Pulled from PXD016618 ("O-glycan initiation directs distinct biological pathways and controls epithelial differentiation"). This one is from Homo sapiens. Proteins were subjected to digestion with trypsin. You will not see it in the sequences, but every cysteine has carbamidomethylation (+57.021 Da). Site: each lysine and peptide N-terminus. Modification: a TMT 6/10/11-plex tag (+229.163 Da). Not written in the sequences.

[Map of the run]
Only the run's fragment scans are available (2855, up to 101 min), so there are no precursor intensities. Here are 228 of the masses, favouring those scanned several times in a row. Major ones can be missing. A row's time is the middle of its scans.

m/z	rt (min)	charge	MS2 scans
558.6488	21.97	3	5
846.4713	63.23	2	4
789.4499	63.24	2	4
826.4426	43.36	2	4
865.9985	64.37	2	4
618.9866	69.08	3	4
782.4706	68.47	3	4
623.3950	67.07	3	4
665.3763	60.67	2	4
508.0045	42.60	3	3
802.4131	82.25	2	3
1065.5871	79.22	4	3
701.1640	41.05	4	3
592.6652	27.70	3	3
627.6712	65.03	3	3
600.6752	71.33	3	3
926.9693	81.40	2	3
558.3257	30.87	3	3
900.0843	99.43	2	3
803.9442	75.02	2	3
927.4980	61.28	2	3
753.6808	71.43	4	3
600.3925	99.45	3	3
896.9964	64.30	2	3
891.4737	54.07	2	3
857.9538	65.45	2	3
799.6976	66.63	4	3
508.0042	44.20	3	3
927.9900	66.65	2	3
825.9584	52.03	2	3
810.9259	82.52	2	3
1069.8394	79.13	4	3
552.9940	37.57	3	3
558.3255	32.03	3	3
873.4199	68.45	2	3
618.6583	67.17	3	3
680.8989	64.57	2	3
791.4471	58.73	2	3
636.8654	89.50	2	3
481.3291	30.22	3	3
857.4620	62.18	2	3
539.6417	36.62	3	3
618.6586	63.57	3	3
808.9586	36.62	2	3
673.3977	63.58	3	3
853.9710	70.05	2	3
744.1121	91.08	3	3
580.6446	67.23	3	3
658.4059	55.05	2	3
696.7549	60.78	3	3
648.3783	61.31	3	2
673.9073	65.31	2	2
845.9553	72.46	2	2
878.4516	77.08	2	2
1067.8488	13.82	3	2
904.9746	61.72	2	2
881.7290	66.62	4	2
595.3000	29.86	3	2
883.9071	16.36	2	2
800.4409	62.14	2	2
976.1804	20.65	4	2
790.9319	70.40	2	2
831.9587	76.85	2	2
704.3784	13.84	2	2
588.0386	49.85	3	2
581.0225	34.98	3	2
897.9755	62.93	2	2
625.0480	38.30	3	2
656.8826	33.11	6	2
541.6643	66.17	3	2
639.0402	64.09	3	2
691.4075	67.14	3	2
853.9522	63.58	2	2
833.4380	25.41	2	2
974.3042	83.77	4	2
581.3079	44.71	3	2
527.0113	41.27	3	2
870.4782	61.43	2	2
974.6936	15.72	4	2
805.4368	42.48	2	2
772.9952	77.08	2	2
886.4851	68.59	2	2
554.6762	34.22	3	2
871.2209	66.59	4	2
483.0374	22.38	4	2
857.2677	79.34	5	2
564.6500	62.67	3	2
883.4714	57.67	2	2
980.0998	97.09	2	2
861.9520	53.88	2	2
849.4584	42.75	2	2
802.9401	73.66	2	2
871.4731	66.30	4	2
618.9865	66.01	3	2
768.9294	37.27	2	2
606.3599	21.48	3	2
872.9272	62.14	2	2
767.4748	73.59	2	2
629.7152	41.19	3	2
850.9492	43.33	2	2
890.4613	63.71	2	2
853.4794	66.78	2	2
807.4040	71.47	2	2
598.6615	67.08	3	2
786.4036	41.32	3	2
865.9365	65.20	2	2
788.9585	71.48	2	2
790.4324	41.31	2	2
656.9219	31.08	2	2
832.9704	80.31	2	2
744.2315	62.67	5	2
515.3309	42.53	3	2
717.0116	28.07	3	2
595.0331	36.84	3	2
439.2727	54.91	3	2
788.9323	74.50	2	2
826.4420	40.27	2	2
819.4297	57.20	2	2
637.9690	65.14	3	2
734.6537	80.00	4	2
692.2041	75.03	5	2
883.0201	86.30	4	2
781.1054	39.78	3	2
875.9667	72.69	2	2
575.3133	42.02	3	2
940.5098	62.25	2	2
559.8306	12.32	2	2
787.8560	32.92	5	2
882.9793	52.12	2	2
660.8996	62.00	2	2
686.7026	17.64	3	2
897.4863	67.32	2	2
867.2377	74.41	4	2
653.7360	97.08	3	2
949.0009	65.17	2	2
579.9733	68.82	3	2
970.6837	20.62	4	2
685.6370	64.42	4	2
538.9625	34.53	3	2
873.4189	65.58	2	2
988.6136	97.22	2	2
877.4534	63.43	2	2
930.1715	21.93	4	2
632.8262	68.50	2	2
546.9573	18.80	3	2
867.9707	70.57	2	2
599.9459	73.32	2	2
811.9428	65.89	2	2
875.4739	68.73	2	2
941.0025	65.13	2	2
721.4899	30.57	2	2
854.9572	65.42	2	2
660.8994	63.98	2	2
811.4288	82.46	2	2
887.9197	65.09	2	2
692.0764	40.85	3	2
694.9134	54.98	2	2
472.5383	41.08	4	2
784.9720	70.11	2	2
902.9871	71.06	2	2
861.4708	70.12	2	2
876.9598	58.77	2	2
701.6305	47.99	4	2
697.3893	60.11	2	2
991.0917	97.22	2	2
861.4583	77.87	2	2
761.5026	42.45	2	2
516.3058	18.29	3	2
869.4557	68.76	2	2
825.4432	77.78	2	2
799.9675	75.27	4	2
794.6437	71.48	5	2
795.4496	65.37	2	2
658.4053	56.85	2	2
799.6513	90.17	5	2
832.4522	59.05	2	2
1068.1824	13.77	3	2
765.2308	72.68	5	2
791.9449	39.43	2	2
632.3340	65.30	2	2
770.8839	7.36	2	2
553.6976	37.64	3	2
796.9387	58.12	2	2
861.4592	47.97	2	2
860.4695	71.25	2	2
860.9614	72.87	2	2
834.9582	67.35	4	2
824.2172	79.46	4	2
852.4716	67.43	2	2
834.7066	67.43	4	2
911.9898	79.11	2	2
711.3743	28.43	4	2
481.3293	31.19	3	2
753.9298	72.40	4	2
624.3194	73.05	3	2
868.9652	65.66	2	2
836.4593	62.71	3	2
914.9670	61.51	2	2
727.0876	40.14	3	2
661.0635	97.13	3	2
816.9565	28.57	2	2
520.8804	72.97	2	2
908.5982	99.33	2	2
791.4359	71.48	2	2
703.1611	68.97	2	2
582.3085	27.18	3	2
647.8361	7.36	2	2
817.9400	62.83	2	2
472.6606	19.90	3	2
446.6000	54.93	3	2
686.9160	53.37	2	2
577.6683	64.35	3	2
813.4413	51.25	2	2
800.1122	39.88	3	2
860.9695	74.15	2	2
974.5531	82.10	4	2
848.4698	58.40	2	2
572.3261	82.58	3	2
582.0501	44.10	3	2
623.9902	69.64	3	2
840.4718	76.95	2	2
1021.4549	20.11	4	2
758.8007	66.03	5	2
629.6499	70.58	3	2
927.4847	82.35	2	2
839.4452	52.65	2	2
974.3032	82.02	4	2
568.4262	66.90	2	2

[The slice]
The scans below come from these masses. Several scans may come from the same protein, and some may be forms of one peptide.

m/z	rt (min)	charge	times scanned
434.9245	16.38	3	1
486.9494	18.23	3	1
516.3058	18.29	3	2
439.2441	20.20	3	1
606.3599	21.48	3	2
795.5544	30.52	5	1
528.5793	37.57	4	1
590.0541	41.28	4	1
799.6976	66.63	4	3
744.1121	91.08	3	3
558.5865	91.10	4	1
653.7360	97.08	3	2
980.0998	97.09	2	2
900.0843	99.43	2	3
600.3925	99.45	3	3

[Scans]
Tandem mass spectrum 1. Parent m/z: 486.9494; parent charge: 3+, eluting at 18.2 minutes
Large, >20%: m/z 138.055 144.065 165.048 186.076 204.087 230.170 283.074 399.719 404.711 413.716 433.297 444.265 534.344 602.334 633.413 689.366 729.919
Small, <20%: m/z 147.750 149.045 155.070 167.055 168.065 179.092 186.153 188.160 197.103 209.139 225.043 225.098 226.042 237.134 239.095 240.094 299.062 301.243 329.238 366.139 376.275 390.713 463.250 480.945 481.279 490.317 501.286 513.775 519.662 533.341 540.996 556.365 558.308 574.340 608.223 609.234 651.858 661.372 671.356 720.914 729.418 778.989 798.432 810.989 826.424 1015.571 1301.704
Call: VDGTSHVTGK
How sure: 99%
Source protein: Proteinase-activated receptor 2 (F2RL1, P55085)
Annotated peaks: 376.275 y1, 433.297 y2, 534.344 y3, 633.413 y4, 1015.571 y8, 329.238 b1, 444.265 b2, 501.286 b3, 602.334 b4, 689.366 b5, 826.424 b6, 413.716 b6^2, 463.250 b7^2, 513.775 b8^2, 671.356 b5-18, 404.711 b6-18^2, 301.243 a1, 574.340 a4, 661.372 a5, 798.432 a6, 480.945 parent-18^3, 729.919 parent^2, 230.170 whole tag, 481.279 parent-18^3 isotope

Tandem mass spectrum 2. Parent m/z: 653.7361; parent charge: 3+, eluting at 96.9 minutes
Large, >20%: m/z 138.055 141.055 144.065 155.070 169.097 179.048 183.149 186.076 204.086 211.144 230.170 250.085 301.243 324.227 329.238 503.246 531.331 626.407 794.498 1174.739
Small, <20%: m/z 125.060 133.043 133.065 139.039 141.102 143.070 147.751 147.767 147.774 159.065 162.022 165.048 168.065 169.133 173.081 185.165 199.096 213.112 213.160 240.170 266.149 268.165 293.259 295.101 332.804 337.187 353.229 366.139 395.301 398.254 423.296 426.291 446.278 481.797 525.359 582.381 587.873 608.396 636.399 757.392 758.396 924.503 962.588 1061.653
Call: VPVTPAPAVIPILVIAC
How sure: 99%
Source protein: Alpha-1,3-mannosyl-glycoprotein 2-beta-N-acetylglucosaminyltransferase (MGAT1, P26572)
Annotated peaks: 179.048 y1, 250.085 y2, 329.238 b1, 426.291 b2, 525.359 b3, 626.407 b4, 794.498 b6, 962.588 b8, 1061.653 b9, 1174.739 b10, 608.396 b4-18, 301.243 a1, 266.149 int(PAP), 268.165 int(PAV), 324.227 int(IPI), 337.187 int(PAPA), 423.296 int(VIPI), 133.043 Imm-C(cam), 230.170 whole tag

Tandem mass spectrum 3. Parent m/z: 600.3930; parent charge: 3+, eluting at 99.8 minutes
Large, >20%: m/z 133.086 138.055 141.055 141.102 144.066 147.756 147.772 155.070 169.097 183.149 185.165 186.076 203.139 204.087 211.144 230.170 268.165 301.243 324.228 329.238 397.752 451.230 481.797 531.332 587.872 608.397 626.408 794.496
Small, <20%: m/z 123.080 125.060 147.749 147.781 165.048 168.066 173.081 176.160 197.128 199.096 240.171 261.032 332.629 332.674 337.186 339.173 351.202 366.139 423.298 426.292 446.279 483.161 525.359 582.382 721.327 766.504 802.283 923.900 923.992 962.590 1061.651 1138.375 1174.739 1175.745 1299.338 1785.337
Compared with scan 2, this peptide measures about 160.03 Da lighter. Shared peaks include that scan's b1, b2, b3, b4, b6, b8, b9 and b10.
Call: VPVTPAPAVIPILVIA
How sure: 99%
Source protein: Alpha-1,3-mannosyl-glycoprotein 2-beta-N-acetylglucosaminyltransferase (MGAT1, P26572)
Annotated peaks: 203.139 y2, 329.238 b1, 426.292 b2, 525.359 b3, 626.408 b4, 794.496 b6, 962.590 b8, 1061.651 b9, 1174.739 b10, 608.397 b4-18, 301.243 a1, 766.504 a6, 230.170 whole tag

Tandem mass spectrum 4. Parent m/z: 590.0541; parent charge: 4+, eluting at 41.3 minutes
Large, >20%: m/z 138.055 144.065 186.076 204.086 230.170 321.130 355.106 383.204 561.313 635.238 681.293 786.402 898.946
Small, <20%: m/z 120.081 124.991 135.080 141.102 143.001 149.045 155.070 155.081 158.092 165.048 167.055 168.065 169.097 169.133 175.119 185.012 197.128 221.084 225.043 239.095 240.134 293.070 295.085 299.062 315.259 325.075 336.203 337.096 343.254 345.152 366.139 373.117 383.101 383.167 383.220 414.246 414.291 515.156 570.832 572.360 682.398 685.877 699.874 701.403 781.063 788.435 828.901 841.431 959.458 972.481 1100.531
Call: LAGTESPVREEPGEDFPAAR
How sure: 99%
Source protein: Transferrin receptor protein 1 (TFRC, P02786)
Annotated peaks: 175.119 y1, 414.246 y4, 561.313 y5, 959.458 y9, 828.901 y15^2, 343.254 b1, 414.291 b2, 572.360 b4, 701.403 b5, 788.435 b6, 570.832 b9^2, 699.874 b11^2, 841.431 b14^2, 898.946 b15^2, 972.481 b16^2, 158.092 y1-17, 315.259 a1, 786.402 parent^3, 240.134 int(PAA), 120.081 Imm-F, 230.170 whole tag

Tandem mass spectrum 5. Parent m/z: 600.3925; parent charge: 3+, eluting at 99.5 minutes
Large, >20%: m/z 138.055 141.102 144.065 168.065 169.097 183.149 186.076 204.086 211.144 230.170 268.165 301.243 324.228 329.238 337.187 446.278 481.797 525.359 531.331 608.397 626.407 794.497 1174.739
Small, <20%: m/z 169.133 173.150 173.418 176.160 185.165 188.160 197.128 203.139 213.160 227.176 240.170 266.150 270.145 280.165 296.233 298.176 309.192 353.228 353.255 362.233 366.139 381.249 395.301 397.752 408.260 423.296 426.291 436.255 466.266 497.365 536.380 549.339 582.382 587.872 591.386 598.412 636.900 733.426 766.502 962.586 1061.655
The same precursor as scan 3 and at about the same time. The peaks in common include scan 3's b2, b3, b4, b6, b8, b9, b10 and y2.
Call: VPVTPAPAVIPILVIA
How sure: 99%
Source protein: Alpha-1,3-mannosyl-glycoprotein 2-beta-N-acetylglucosaminyltransferase (MGAT1, P26572)
Annotated peaks: 203.139 y2, 329.238 b1, 426.291 b2, 525.359 b3, 626.407 b4, 794.497 b6, 962.586 b8, 1061.655 b9, 1174.739 b10, 608.397 b4-18, 301.243 a1, 497.365 a3, 598.412 a4, 766.502 a6, 266.150 int(PAP), 268.165 int(PAV), 270.145 int(TPA), 280.165 int(PVT-18), 298.176 int(PVT), 324.228 int(IPI), 337.187 int(PAPA), 381.249 int(PAVI), 423.296 int(VIPI), 436.255 int(PAPAV), 466.266 int(PVTPA), 536.380 int(PILVI), 549.339 int(PAPAVI), 591.386 int(PAVIPI), 230.170 whole tag

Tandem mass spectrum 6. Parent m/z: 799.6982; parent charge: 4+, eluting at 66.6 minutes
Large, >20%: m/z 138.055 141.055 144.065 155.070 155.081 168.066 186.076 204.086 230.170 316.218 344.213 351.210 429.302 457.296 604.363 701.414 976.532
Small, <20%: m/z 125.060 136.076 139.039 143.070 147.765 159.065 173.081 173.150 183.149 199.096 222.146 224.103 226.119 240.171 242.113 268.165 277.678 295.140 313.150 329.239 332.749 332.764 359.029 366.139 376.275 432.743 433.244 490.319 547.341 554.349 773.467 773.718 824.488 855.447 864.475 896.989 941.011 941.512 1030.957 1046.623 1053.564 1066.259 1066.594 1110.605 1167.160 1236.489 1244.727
Call: NLPPPLGGAAGHPGSAVSAAPGILYPGGNK
How sure: 90%
Source protein: Dickkopf-related protein 1 (DKK1, O94907)
Annotated peaks: 376.275 y1, 490.319 y2, 547.341 y3, 604.363 y4, 701.414 y5, 351.210 y5^2, 864.475 y6, 432.743 y6^2, 1244.727 y10, 344.213 b1, 457.296 b2, 554.349 b3, 1046.623 b9, 941.011 b19^2, 976.532 b20^2, 1053.564 b22^2, 896.989 b18-17^2, 316.218 a1, 429.302 a2, 224.103 int(PGS-18), 226.119 int(APG), 242.113 int(PGS), 268.165 int(PLG), 313.150 int(PGSA), 136.076 Imm-Y, 230.170 whole tag

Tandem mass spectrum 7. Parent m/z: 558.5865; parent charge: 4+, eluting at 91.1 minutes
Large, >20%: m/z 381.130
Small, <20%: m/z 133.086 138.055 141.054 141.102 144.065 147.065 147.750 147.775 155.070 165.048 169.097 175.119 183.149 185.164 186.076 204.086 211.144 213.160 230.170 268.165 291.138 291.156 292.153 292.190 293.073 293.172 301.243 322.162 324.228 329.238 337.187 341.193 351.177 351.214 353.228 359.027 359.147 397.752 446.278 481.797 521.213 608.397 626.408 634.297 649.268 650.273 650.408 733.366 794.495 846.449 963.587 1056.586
Call: VPVTPAPAVIPILVIACDR picked at isotope +1
How sure: 99%
Source protein: Alpha-1,3-mannosyl-glycoprotein 2-beta-N-acetylglucosaminyltransferase (MGAT1, P26572)
Annotated peaks: 175.119 y1, 521.213 y4, 634.297 y5, 733.366 y6, 846.449 y7, 1056.586 y9, 329.238 b1, 626.408 b4, 794.495 b6, 608.397 b4-18, 301.243 a1, 230.170 whole tag

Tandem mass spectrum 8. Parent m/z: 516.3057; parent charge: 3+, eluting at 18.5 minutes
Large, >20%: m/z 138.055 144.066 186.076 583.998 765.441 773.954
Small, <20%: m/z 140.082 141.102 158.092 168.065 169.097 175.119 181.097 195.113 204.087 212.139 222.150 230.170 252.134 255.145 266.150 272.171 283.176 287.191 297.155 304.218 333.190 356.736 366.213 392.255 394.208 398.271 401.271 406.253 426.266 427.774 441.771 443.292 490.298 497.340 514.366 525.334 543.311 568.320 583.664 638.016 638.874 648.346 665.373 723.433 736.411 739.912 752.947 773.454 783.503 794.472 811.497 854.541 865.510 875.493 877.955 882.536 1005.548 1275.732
Call: GRVPTAAPPAQPR
How sure: 99%
Source protein: Alpha-1,3-mannosyl-glycoprotein 2-beta-N-acetylglucosaminyltransferase (MGAT1, P26572)
Annotated peaks: 175.119 y1, 272.171 y2, 568.320 y5, 665.373 y6, 333.190 y6^2, 736.411 y7, 1005.548 y10, 287.191 b1, 443.292 b2, 222.150 b2^2, 811.497 b6, 406.253 b6^2, 882.536 b7, 441.771 b7^2, 490.298 b8^2, 1275.732 b11, 158.092 y1-17, 255.145 y2-17, 648.346 y6-17, 426.266 b2-17, 525.334 b3-17, 723.433 b5-17, 794.472 b6-17, 865.510 b7-17, 514.366 a3, 783.503 a6, 854.541 a7, 773.954 parent^2, 266.150 int(APP), 297.155 int(PAQ), 394.208 int(PPAQ), 230.170 whole tag

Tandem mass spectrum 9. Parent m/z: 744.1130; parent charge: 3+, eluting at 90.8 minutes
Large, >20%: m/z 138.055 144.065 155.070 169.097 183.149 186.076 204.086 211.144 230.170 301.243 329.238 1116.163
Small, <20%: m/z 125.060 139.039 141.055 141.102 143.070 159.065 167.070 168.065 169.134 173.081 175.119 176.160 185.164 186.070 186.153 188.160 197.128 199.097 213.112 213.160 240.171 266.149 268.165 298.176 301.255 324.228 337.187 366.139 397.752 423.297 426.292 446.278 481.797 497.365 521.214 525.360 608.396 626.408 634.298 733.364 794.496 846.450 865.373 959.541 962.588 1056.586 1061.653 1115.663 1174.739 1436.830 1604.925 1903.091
Against scan 2, the neutral mass is about 271.13 Da heavier. Recurring here: that scan's b1, b2, b3, b4, b6, b8, b9 and b10. Moved by the same mass: that scan's y2 to 521.214 (y4 here).
Call: VPVTPAPAVIPILVIACDR
How sure: 99%
Source protein: Alpha-1,3-mannosyl-glycoprotein 2-beta-N-acetylglucosaminyltransferase (MGAT1, P26572)
Annotated peaks: 175.119 y1, 521.214 y4, 634.298 y5, 733.364 y6, 846.450 y7, 959.541 y8, 1056.586 y9, 1436.830 y13, 1604.925 y15, 329.238 b1, 426.292 b2, 525.360 b3, 626.408 b4, 794.496 b6, 962.588 b8, 1061.653 b9, 1174.739 b10, 608.396 b4-18, 301.243 a1, 497.365 a3, 1115.663 parent^2, 266.149 int(PAP), 268.165 int(PAV), 298.176 int(PVT), 324.228 int(IPI), 337.187 int(PAPA), 423.297 int(VIPI), 230.170 whole tag, 1116.163 parent^2 isotope

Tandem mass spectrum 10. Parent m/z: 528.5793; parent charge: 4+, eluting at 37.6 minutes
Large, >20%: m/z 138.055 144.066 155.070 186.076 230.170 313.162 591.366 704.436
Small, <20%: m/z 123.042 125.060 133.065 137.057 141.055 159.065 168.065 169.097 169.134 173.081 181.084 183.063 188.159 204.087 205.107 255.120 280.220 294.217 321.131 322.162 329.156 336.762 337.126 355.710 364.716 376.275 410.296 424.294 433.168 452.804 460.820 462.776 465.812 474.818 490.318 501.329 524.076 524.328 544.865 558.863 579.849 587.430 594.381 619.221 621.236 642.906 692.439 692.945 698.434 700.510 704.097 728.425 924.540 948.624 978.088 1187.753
Call: KIFTPAAPVHTNK
How sure: 99%
Source protein: Putative divalent cation/proton antiporter TMEM165 (TMEM165, Q9HC07)
Annotated peaks: 376.275 y1, 490.318 y2, 591.366 y3, 728.425 y4, 364.716 y4^2, 924.540 y6, 462.776 y6^2, 587.430 b1, 294.217 b1^2, 700.510 b2, 424.294 b3^2, 948.624 b4, 474.818 b4^2, 558.863 b6^2, 1187.753 b7, 594.381 b7^2, 642.906 b8^2, 692.439 b9^2, 355.710 y4-18^2, 465.812 b4-18^2, 524.076 parent-18^4, 524.328 parent-17^4, 704.436 parent^3, 230.170 whole tag, 692.945 b9^2 isotope

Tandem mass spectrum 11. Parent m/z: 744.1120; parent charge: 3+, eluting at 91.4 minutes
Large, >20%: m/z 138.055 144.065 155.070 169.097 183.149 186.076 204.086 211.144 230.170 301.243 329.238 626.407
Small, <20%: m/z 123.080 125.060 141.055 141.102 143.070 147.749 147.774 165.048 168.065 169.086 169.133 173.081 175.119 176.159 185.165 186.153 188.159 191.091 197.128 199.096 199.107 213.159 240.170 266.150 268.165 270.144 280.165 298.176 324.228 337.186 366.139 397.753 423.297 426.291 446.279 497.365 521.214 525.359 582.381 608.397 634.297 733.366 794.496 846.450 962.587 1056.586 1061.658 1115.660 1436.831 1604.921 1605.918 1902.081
The same precursor as scan 9. The peaks in common include scan 9's y1, y4, y5, y6, y7, y9, y13 and y15.
Call: VPVTPAPAVIPILVIACDR
How sure: 99%
Source protein: Alpha-1,3-mannosyl-glycoprotein 2-beta-N-acetylglucosaminyltransferase (MGAT1, P26572)
Annotated peaks: 175.119 y1, 521.214 y4, 634.297 y5, 733.366 y6, 846.450 y7, 1056.586 y9, 1436.831 y13, 1604.921 y15, 1902.081 y18, 329.238 b1, 426.291 b2, 525.359 b3, 626.407 b4, 794.496 b6, 962.587 b8, 1061.658 b9, 608.397 b4-18, 301.243 a1, 497.365 a3, 1115.660 parent^2, 266.150 int(PAP), 268.165 int(PAV), 270.144 int(TPA), 280.165 int(PVT-18), 298.176 int(PVT), 324.228 int(IPI), 337.186 int(PAPA), 423.297 int(VIPI), 230.170 whole tag, 1605.918 y15 isotope

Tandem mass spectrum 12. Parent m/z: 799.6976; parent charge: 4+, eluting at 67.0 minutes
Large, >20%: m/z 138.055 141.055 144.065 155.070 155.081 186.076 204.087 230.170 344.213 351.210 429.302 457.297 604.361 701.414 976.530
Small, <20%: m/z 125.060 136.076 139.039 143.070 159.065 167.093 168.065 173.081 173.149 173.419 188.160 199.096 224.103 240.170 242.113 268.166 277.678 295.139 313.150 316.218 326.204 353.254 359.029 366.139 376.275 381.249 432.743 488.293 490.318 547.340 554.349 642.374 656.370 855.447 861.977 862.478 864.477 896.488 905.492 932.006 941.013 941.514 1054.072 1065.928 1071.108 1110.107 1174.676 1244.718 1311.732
The same precursor as scan 6 and at about the same time. The peaks in common include that scan's y2, y3, y4, y5, y5^2, y6, y6^2 and y10.
Call: NLPPPLGGAAGHPGSAVSAAPGILYPGGNK
How sure: 99%
Source protein: Dickkopf-related protein 1 (DKK1, O94907)
Annotated peaks: 376.275 y1, 490.318 y2, 547.340 y3, 604.361 y4, 701.414 y5, 351.210 y5^2, 864.477 y6, 432.743 y6^2, 1244.718 y10, 344.213 b1, 457.297 b2, 554.349 b3, 1174.676 b11, 1311.732 b12, 656.370 b12^2, 861.977 b17^2, 905.492 b18^2, 941.013 b19^2, 976.530 b20^2, 1110.107 b23^2, 896.488 b18-18^2, 932.006 b19-18^2, 316.218 a1, 429.302 a2, 1065.928 parent^3, 155.081 int(PG), 224.103 int(PGS-18), 242.113 int(PGS), 268.166 int(PLG), 313.150 int(PGSA), 381.249 int(PGIL), 136.076 Imm-Y, 230.170 whole tag, 862.478 b17^2 isotope, 941.514 b19^2 isotope

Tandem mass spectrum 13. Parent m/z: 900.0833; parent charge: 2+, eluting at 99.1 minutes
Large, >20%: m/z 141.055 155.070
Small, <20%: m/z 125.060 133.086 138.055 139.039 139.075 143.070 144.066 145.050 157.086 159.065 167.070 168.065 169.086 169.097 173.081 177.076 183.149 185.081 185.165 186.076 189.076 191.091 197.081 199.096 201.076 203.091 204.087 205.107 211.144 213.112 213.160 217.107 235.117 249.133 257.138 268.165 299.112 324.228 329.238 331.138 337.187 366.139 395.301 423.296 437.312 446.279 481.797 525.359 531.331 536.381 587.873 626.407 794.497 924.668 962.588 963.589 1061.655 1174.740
Same neutral mass as scan 5, at another charge and at about the same time. Shared peaks include that scan's b1, b3, b4, b6, b8, b9 and b10.
Call: VPVTPAPAVIPILVIA
How sure: 90%
Source protein: Alpha-1,3-mannosyl-glycoprotein 2-beta-N-acetylglucosaminyltransferase (MGAT1, P26572)
Annotated peaks: 329.238 b1, 525.359 b3, 626.407 b4, 794.497 b6, 962.588 b8, 1061.655 b9, 1174.740 b10, 963.589 b8 isotope

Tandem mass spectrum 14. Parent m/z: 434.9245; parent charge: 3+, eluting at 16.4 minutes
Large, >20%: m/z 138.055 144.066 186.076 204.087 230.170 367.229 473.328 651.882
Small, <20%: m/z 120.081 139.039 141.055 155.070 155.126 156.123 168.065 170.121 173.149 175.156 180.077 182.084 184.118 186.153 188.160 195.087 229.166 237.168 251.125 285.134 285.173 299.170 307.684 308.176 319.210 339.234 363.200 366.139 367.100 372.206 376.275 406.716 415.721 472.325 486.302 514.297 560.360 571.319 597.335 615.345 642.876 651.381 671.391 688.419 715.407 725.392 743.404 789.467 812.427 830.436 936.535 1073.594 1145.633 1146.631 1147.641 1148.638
Call: HFTQSPK
How sure: 98%
Source protein: Coiled-coil domain-containing protein 80 (CCDC80, Q76M96)
Annotated peaks: 376.275 y1, 473.328 y2, 237.168 y2^2, 560.360 y3, 688.419 y4, 789.467 y5, 936.535 y6, 367.229 b1, 184.118 b1^2, 514.297 b2, 615.345 b3, 308.176 b3^2, 743.404 b4, 372.206 b4^2, 830.436 b5, 415.721 b5^2, 671.391 y4-17, 597.335 b3-18, 299.170 b3-18^2, 725.392 b4-18, 363.200 b4-18^2, 812.427 b5-18, 406.716 b5-18^2, 339.234 a1, 486.302 a2, 715.407 a4, 651.882 parent^2, 120.081 Imm-F, 230.170 whole tag

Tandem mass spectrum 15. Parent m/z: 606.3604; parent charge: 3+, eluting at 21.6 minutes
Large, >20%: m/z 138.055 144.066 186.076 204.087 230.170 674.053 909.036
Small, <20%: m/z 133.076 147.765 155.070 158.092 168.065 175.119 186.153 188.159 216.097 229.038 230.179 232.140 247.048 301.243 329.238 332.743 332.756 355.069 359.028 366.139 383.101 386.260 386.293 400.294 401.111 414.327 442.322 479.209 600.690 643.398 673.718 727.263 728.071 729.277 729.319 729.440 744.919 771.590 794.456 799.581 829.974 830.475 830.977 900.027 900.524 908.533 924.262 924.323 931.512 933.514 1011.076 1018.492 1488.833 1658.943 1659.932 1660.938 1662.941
Call: VIKPTSSNTAQGR
How sure: 90%
Source protein: Testican-1 (SPOCK1, Q08629)
Annotated peaks: 175.119 y1, 232.140 y2, 1018.492 y10, 1488.833 y12, 744.919 y12^2, 329.238 b1, 442.322 b2, 799.581 b3, 400.294 b3^2, 643.398 b8^2, 729.440 b10^2, 158.092 y1-17, 301.243 a1, 414.327 a2, 771.590 a3, 600.690 parent-17^3, 909.036 parent^2, 230.170 whole tag

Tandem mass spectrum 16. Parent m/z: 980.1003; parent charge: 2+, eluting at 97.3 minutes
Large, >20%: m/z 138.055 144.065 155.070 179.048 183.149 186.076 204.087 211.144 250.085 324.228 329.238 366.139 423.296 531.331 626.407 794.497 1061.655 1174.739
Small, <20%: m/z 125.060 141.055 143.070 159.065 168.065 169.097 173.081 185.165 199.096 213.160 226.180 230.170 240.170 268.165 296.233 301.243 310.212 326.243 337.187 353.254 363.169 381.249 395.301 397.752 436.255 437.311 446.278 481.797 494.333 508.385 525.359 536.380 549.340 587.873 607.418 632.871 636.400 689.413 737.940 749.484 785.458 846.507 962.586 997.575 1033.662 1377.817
The same neutral mass as scan 2, in a different charge state and at about the same time. Recurring here: scan 2's b3, b4, b6, b8, b9, b10, y1 and y2.
Call: VPVTPAPAVIPILVIAC
How sure: 99%
Source protein: Alpha-1,3-mannosyl-glycoprotein 2-beta-N-acetylglucosaminyltransferase (MGAT1, P26572)
Annotated peaks: 179.048 y1, 250.085 y2, 363.169 y3, 785.458 y7, 329.238 b1, 525.359 b3, 626.407 b4, 794.497 b6, 962.586 b8, 1061.655 b9, 1174.739 b10, 301.243 a1, 1033.662 a9, 268.165 int(PAV), 310.212 int(VIP), 324.228 int(IPI), 326.243 int(ILV), 337.187 int(PAPA), 381.249 int(PAVI), 423.296 int(VIPI), 436.255 int(PAPAV), 437.311 int(IPIL), 536.380 int(PILVI), 549.340 int(PAPAVI), 607.418 int(PILVIA), 230.170 whole tag

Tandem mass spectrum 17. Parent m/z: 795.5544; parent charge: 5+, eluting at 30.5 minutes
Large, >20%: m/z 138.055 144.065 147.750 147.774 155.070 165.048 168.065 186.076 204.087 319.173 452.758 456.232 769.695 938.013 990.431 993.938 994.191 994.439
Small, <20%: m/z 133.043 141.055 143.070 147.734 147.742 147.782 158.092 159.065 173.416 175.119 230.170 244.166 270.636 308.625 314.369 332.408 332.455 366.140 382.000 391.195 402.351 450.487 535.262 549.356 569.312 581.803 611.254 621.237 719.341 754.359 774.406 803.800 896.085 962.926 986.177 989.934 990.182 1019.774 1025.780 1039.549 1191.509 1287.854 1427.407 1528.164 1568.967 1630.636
Call: DKSDEENCAVATCRPDEFQCSDGNCIHGSR picked at isotope +1
How sure: 90%
Source protein: Low-density lipoprotein receptor (LDLR, P01130)
Annotated peaks: 175.119 y1, 319.173 y3, 456.232 y4, 569.312 y5, 452.758 b4^2, 581.803 b6^2, 754.359 b9^2, 769.695 b16^3, 158.092 y1-17, 1528.164 b22-18^2, 993.938 parent^4, 133.043 Imm-C(cam), 230.170 whole tag, 994.191 parent^4 isotope, 994.439 parent^4 2nd isotope

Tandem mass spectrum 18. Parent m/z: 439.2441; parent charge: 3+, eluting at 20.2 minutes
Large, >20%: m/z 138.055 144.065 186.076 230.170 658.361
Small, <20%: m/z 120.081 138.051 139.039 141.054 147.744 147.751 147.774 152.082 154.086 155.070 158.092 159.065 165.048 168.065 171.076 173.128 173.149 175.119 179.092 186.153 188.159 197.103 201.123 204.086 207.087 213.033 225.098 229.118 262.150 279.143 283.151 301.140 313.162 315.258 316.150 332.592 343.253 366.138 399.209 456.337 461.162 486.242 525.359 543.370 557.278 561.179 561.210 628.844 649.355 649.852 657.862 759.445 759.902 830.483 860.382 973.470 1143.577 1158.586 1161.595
Call: LLSTDASHSR
How sure: 99%
Source protein: Collagen alpha-1(XVII) chain (COL17A1, Q9UMD9)
Annotated peaks: 175.119 y1, 262.150 y2, 399.209 y3, 486.242 y4, 557.278 y5, 279.143 y5^2, 860.382 y8, 973.470 y9, 343.253 b1, 456.337 b2, 543.370 b3, 759.445 b5, 830.483 b6, 158.092 y1-17, 525.359 b3-18, 315.258 a1, 658.361 parent^2, 230.170 whole tag

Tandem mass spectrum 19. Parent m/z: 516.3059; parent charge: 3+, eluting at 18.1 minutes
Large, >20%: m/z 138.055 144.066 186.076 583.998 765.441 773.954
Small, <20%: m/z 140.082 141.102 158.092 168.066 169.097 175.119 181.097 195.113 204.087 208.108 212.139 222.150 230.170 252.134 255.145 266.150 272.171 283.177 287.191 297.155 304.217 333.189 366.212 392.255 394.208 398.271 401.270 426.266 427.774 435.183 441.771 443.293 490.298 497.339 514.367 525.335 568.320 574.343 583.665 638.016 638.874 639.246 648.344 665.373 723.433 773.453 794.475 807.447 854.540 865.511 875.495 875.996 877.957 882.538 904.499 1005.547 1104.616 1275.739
Same precursor as scan 8 and at about the same time. The peaks in common include scan 8's b8^2, b11, y1, y2, y5, y6, y6^2 and y10.
Call: GRVPTAAPPAQPR
How sure: 99%
Source protein: Alpha-1,3-mannosyl-glycoprotein 2-beta-N-acetylglucosaminyltransferase (MGAT1, P26572)
Annotated peaks: 175.119 y1, 272.171 y2, 568.320 y5, 665.373 y6, 333.189 y6^2, 807.447 y8, 1005.547 y10, 1104.616 y11, 287.191 b1, 443.293 b2, 222.150 b2^2, 882.538 b7, 441.771 b7^2, 490.298 b8^2, 574.343 b10^2, 1275.739 b11, 158.092 y1-17, 255.145 y2-17, 648.344 y6-17, 426.266 b2-17, 525.335 b3-17, 723.433 b5-17, 794.475 b6-17, 865.511 b7-17, 514.367 a3, 854.540 a7, 773.954 parent^2, 266.150 int(APP), 297.155 int(PAQ), 394.208 int(PPAQ), 230.170 whole tag

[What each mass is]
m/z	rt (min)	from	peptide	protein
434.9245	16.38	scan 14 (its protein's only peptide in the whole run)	HFTQSPK	CCDC80 (rests on one peptide)
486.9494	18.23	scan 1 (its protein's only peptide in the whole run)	VDGTSHVTGK	F2RL1 (rests on one peptide)
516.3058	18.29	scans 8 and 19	GRVPTAAPPAQPR	MGAT1
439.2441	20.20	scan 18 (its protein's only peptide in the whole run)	LLSTDASHSR	COL17A1 (rests on one peptide)
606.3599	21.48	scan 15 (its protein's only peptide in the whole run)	VIKPTSSNTAQGR	SPOCK1 (rests on one peptide)
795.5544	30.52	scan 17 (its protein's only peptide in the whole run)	DKSDEENCAVATCRPDEFQCSDGNCIHGSR picked at isotope +1	LDLR (rests on one peptide)
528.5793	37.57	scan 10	KIFTPAAPVHTNK	TMEM165
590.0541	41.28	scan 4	LAGTESPVREEPGEDFPAAR	TFRC
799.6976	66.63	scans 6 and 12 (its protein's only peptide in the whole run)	NLPPPLGGAAGHPGSAVSAAPGILYPGGNK	DKK1 (rests on one peptide)
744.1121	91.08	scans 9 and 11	VPVTPAPAVIPILVIACDR	MGAT1
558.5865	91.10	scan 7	VPVTPAPAVIPILVIACDR picked at isotope +1	MGAT1
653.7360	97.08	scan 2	VPVTPAPAVIPILVIAC	MGAT1
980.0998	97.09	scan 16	VPVTPAPAVIPILVIAC	MGAT1
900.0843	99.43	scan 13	VPVTPAPAVIPILVIA	MGAT1
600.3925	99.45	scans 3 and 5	VPVTPAPAVIPILVIA	MGAT1

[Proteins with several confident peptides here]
- Scans 2, 3, 5, 7, 8, 9, 11, 13, 16 and 19: 4 peptides of Alpha-1,3-mannosyl-glycoprotein 2-beta-N-acetylglucosaminyltransferase (MGAT1, P26572). These scans cover residues 84-115 of its 445 residues.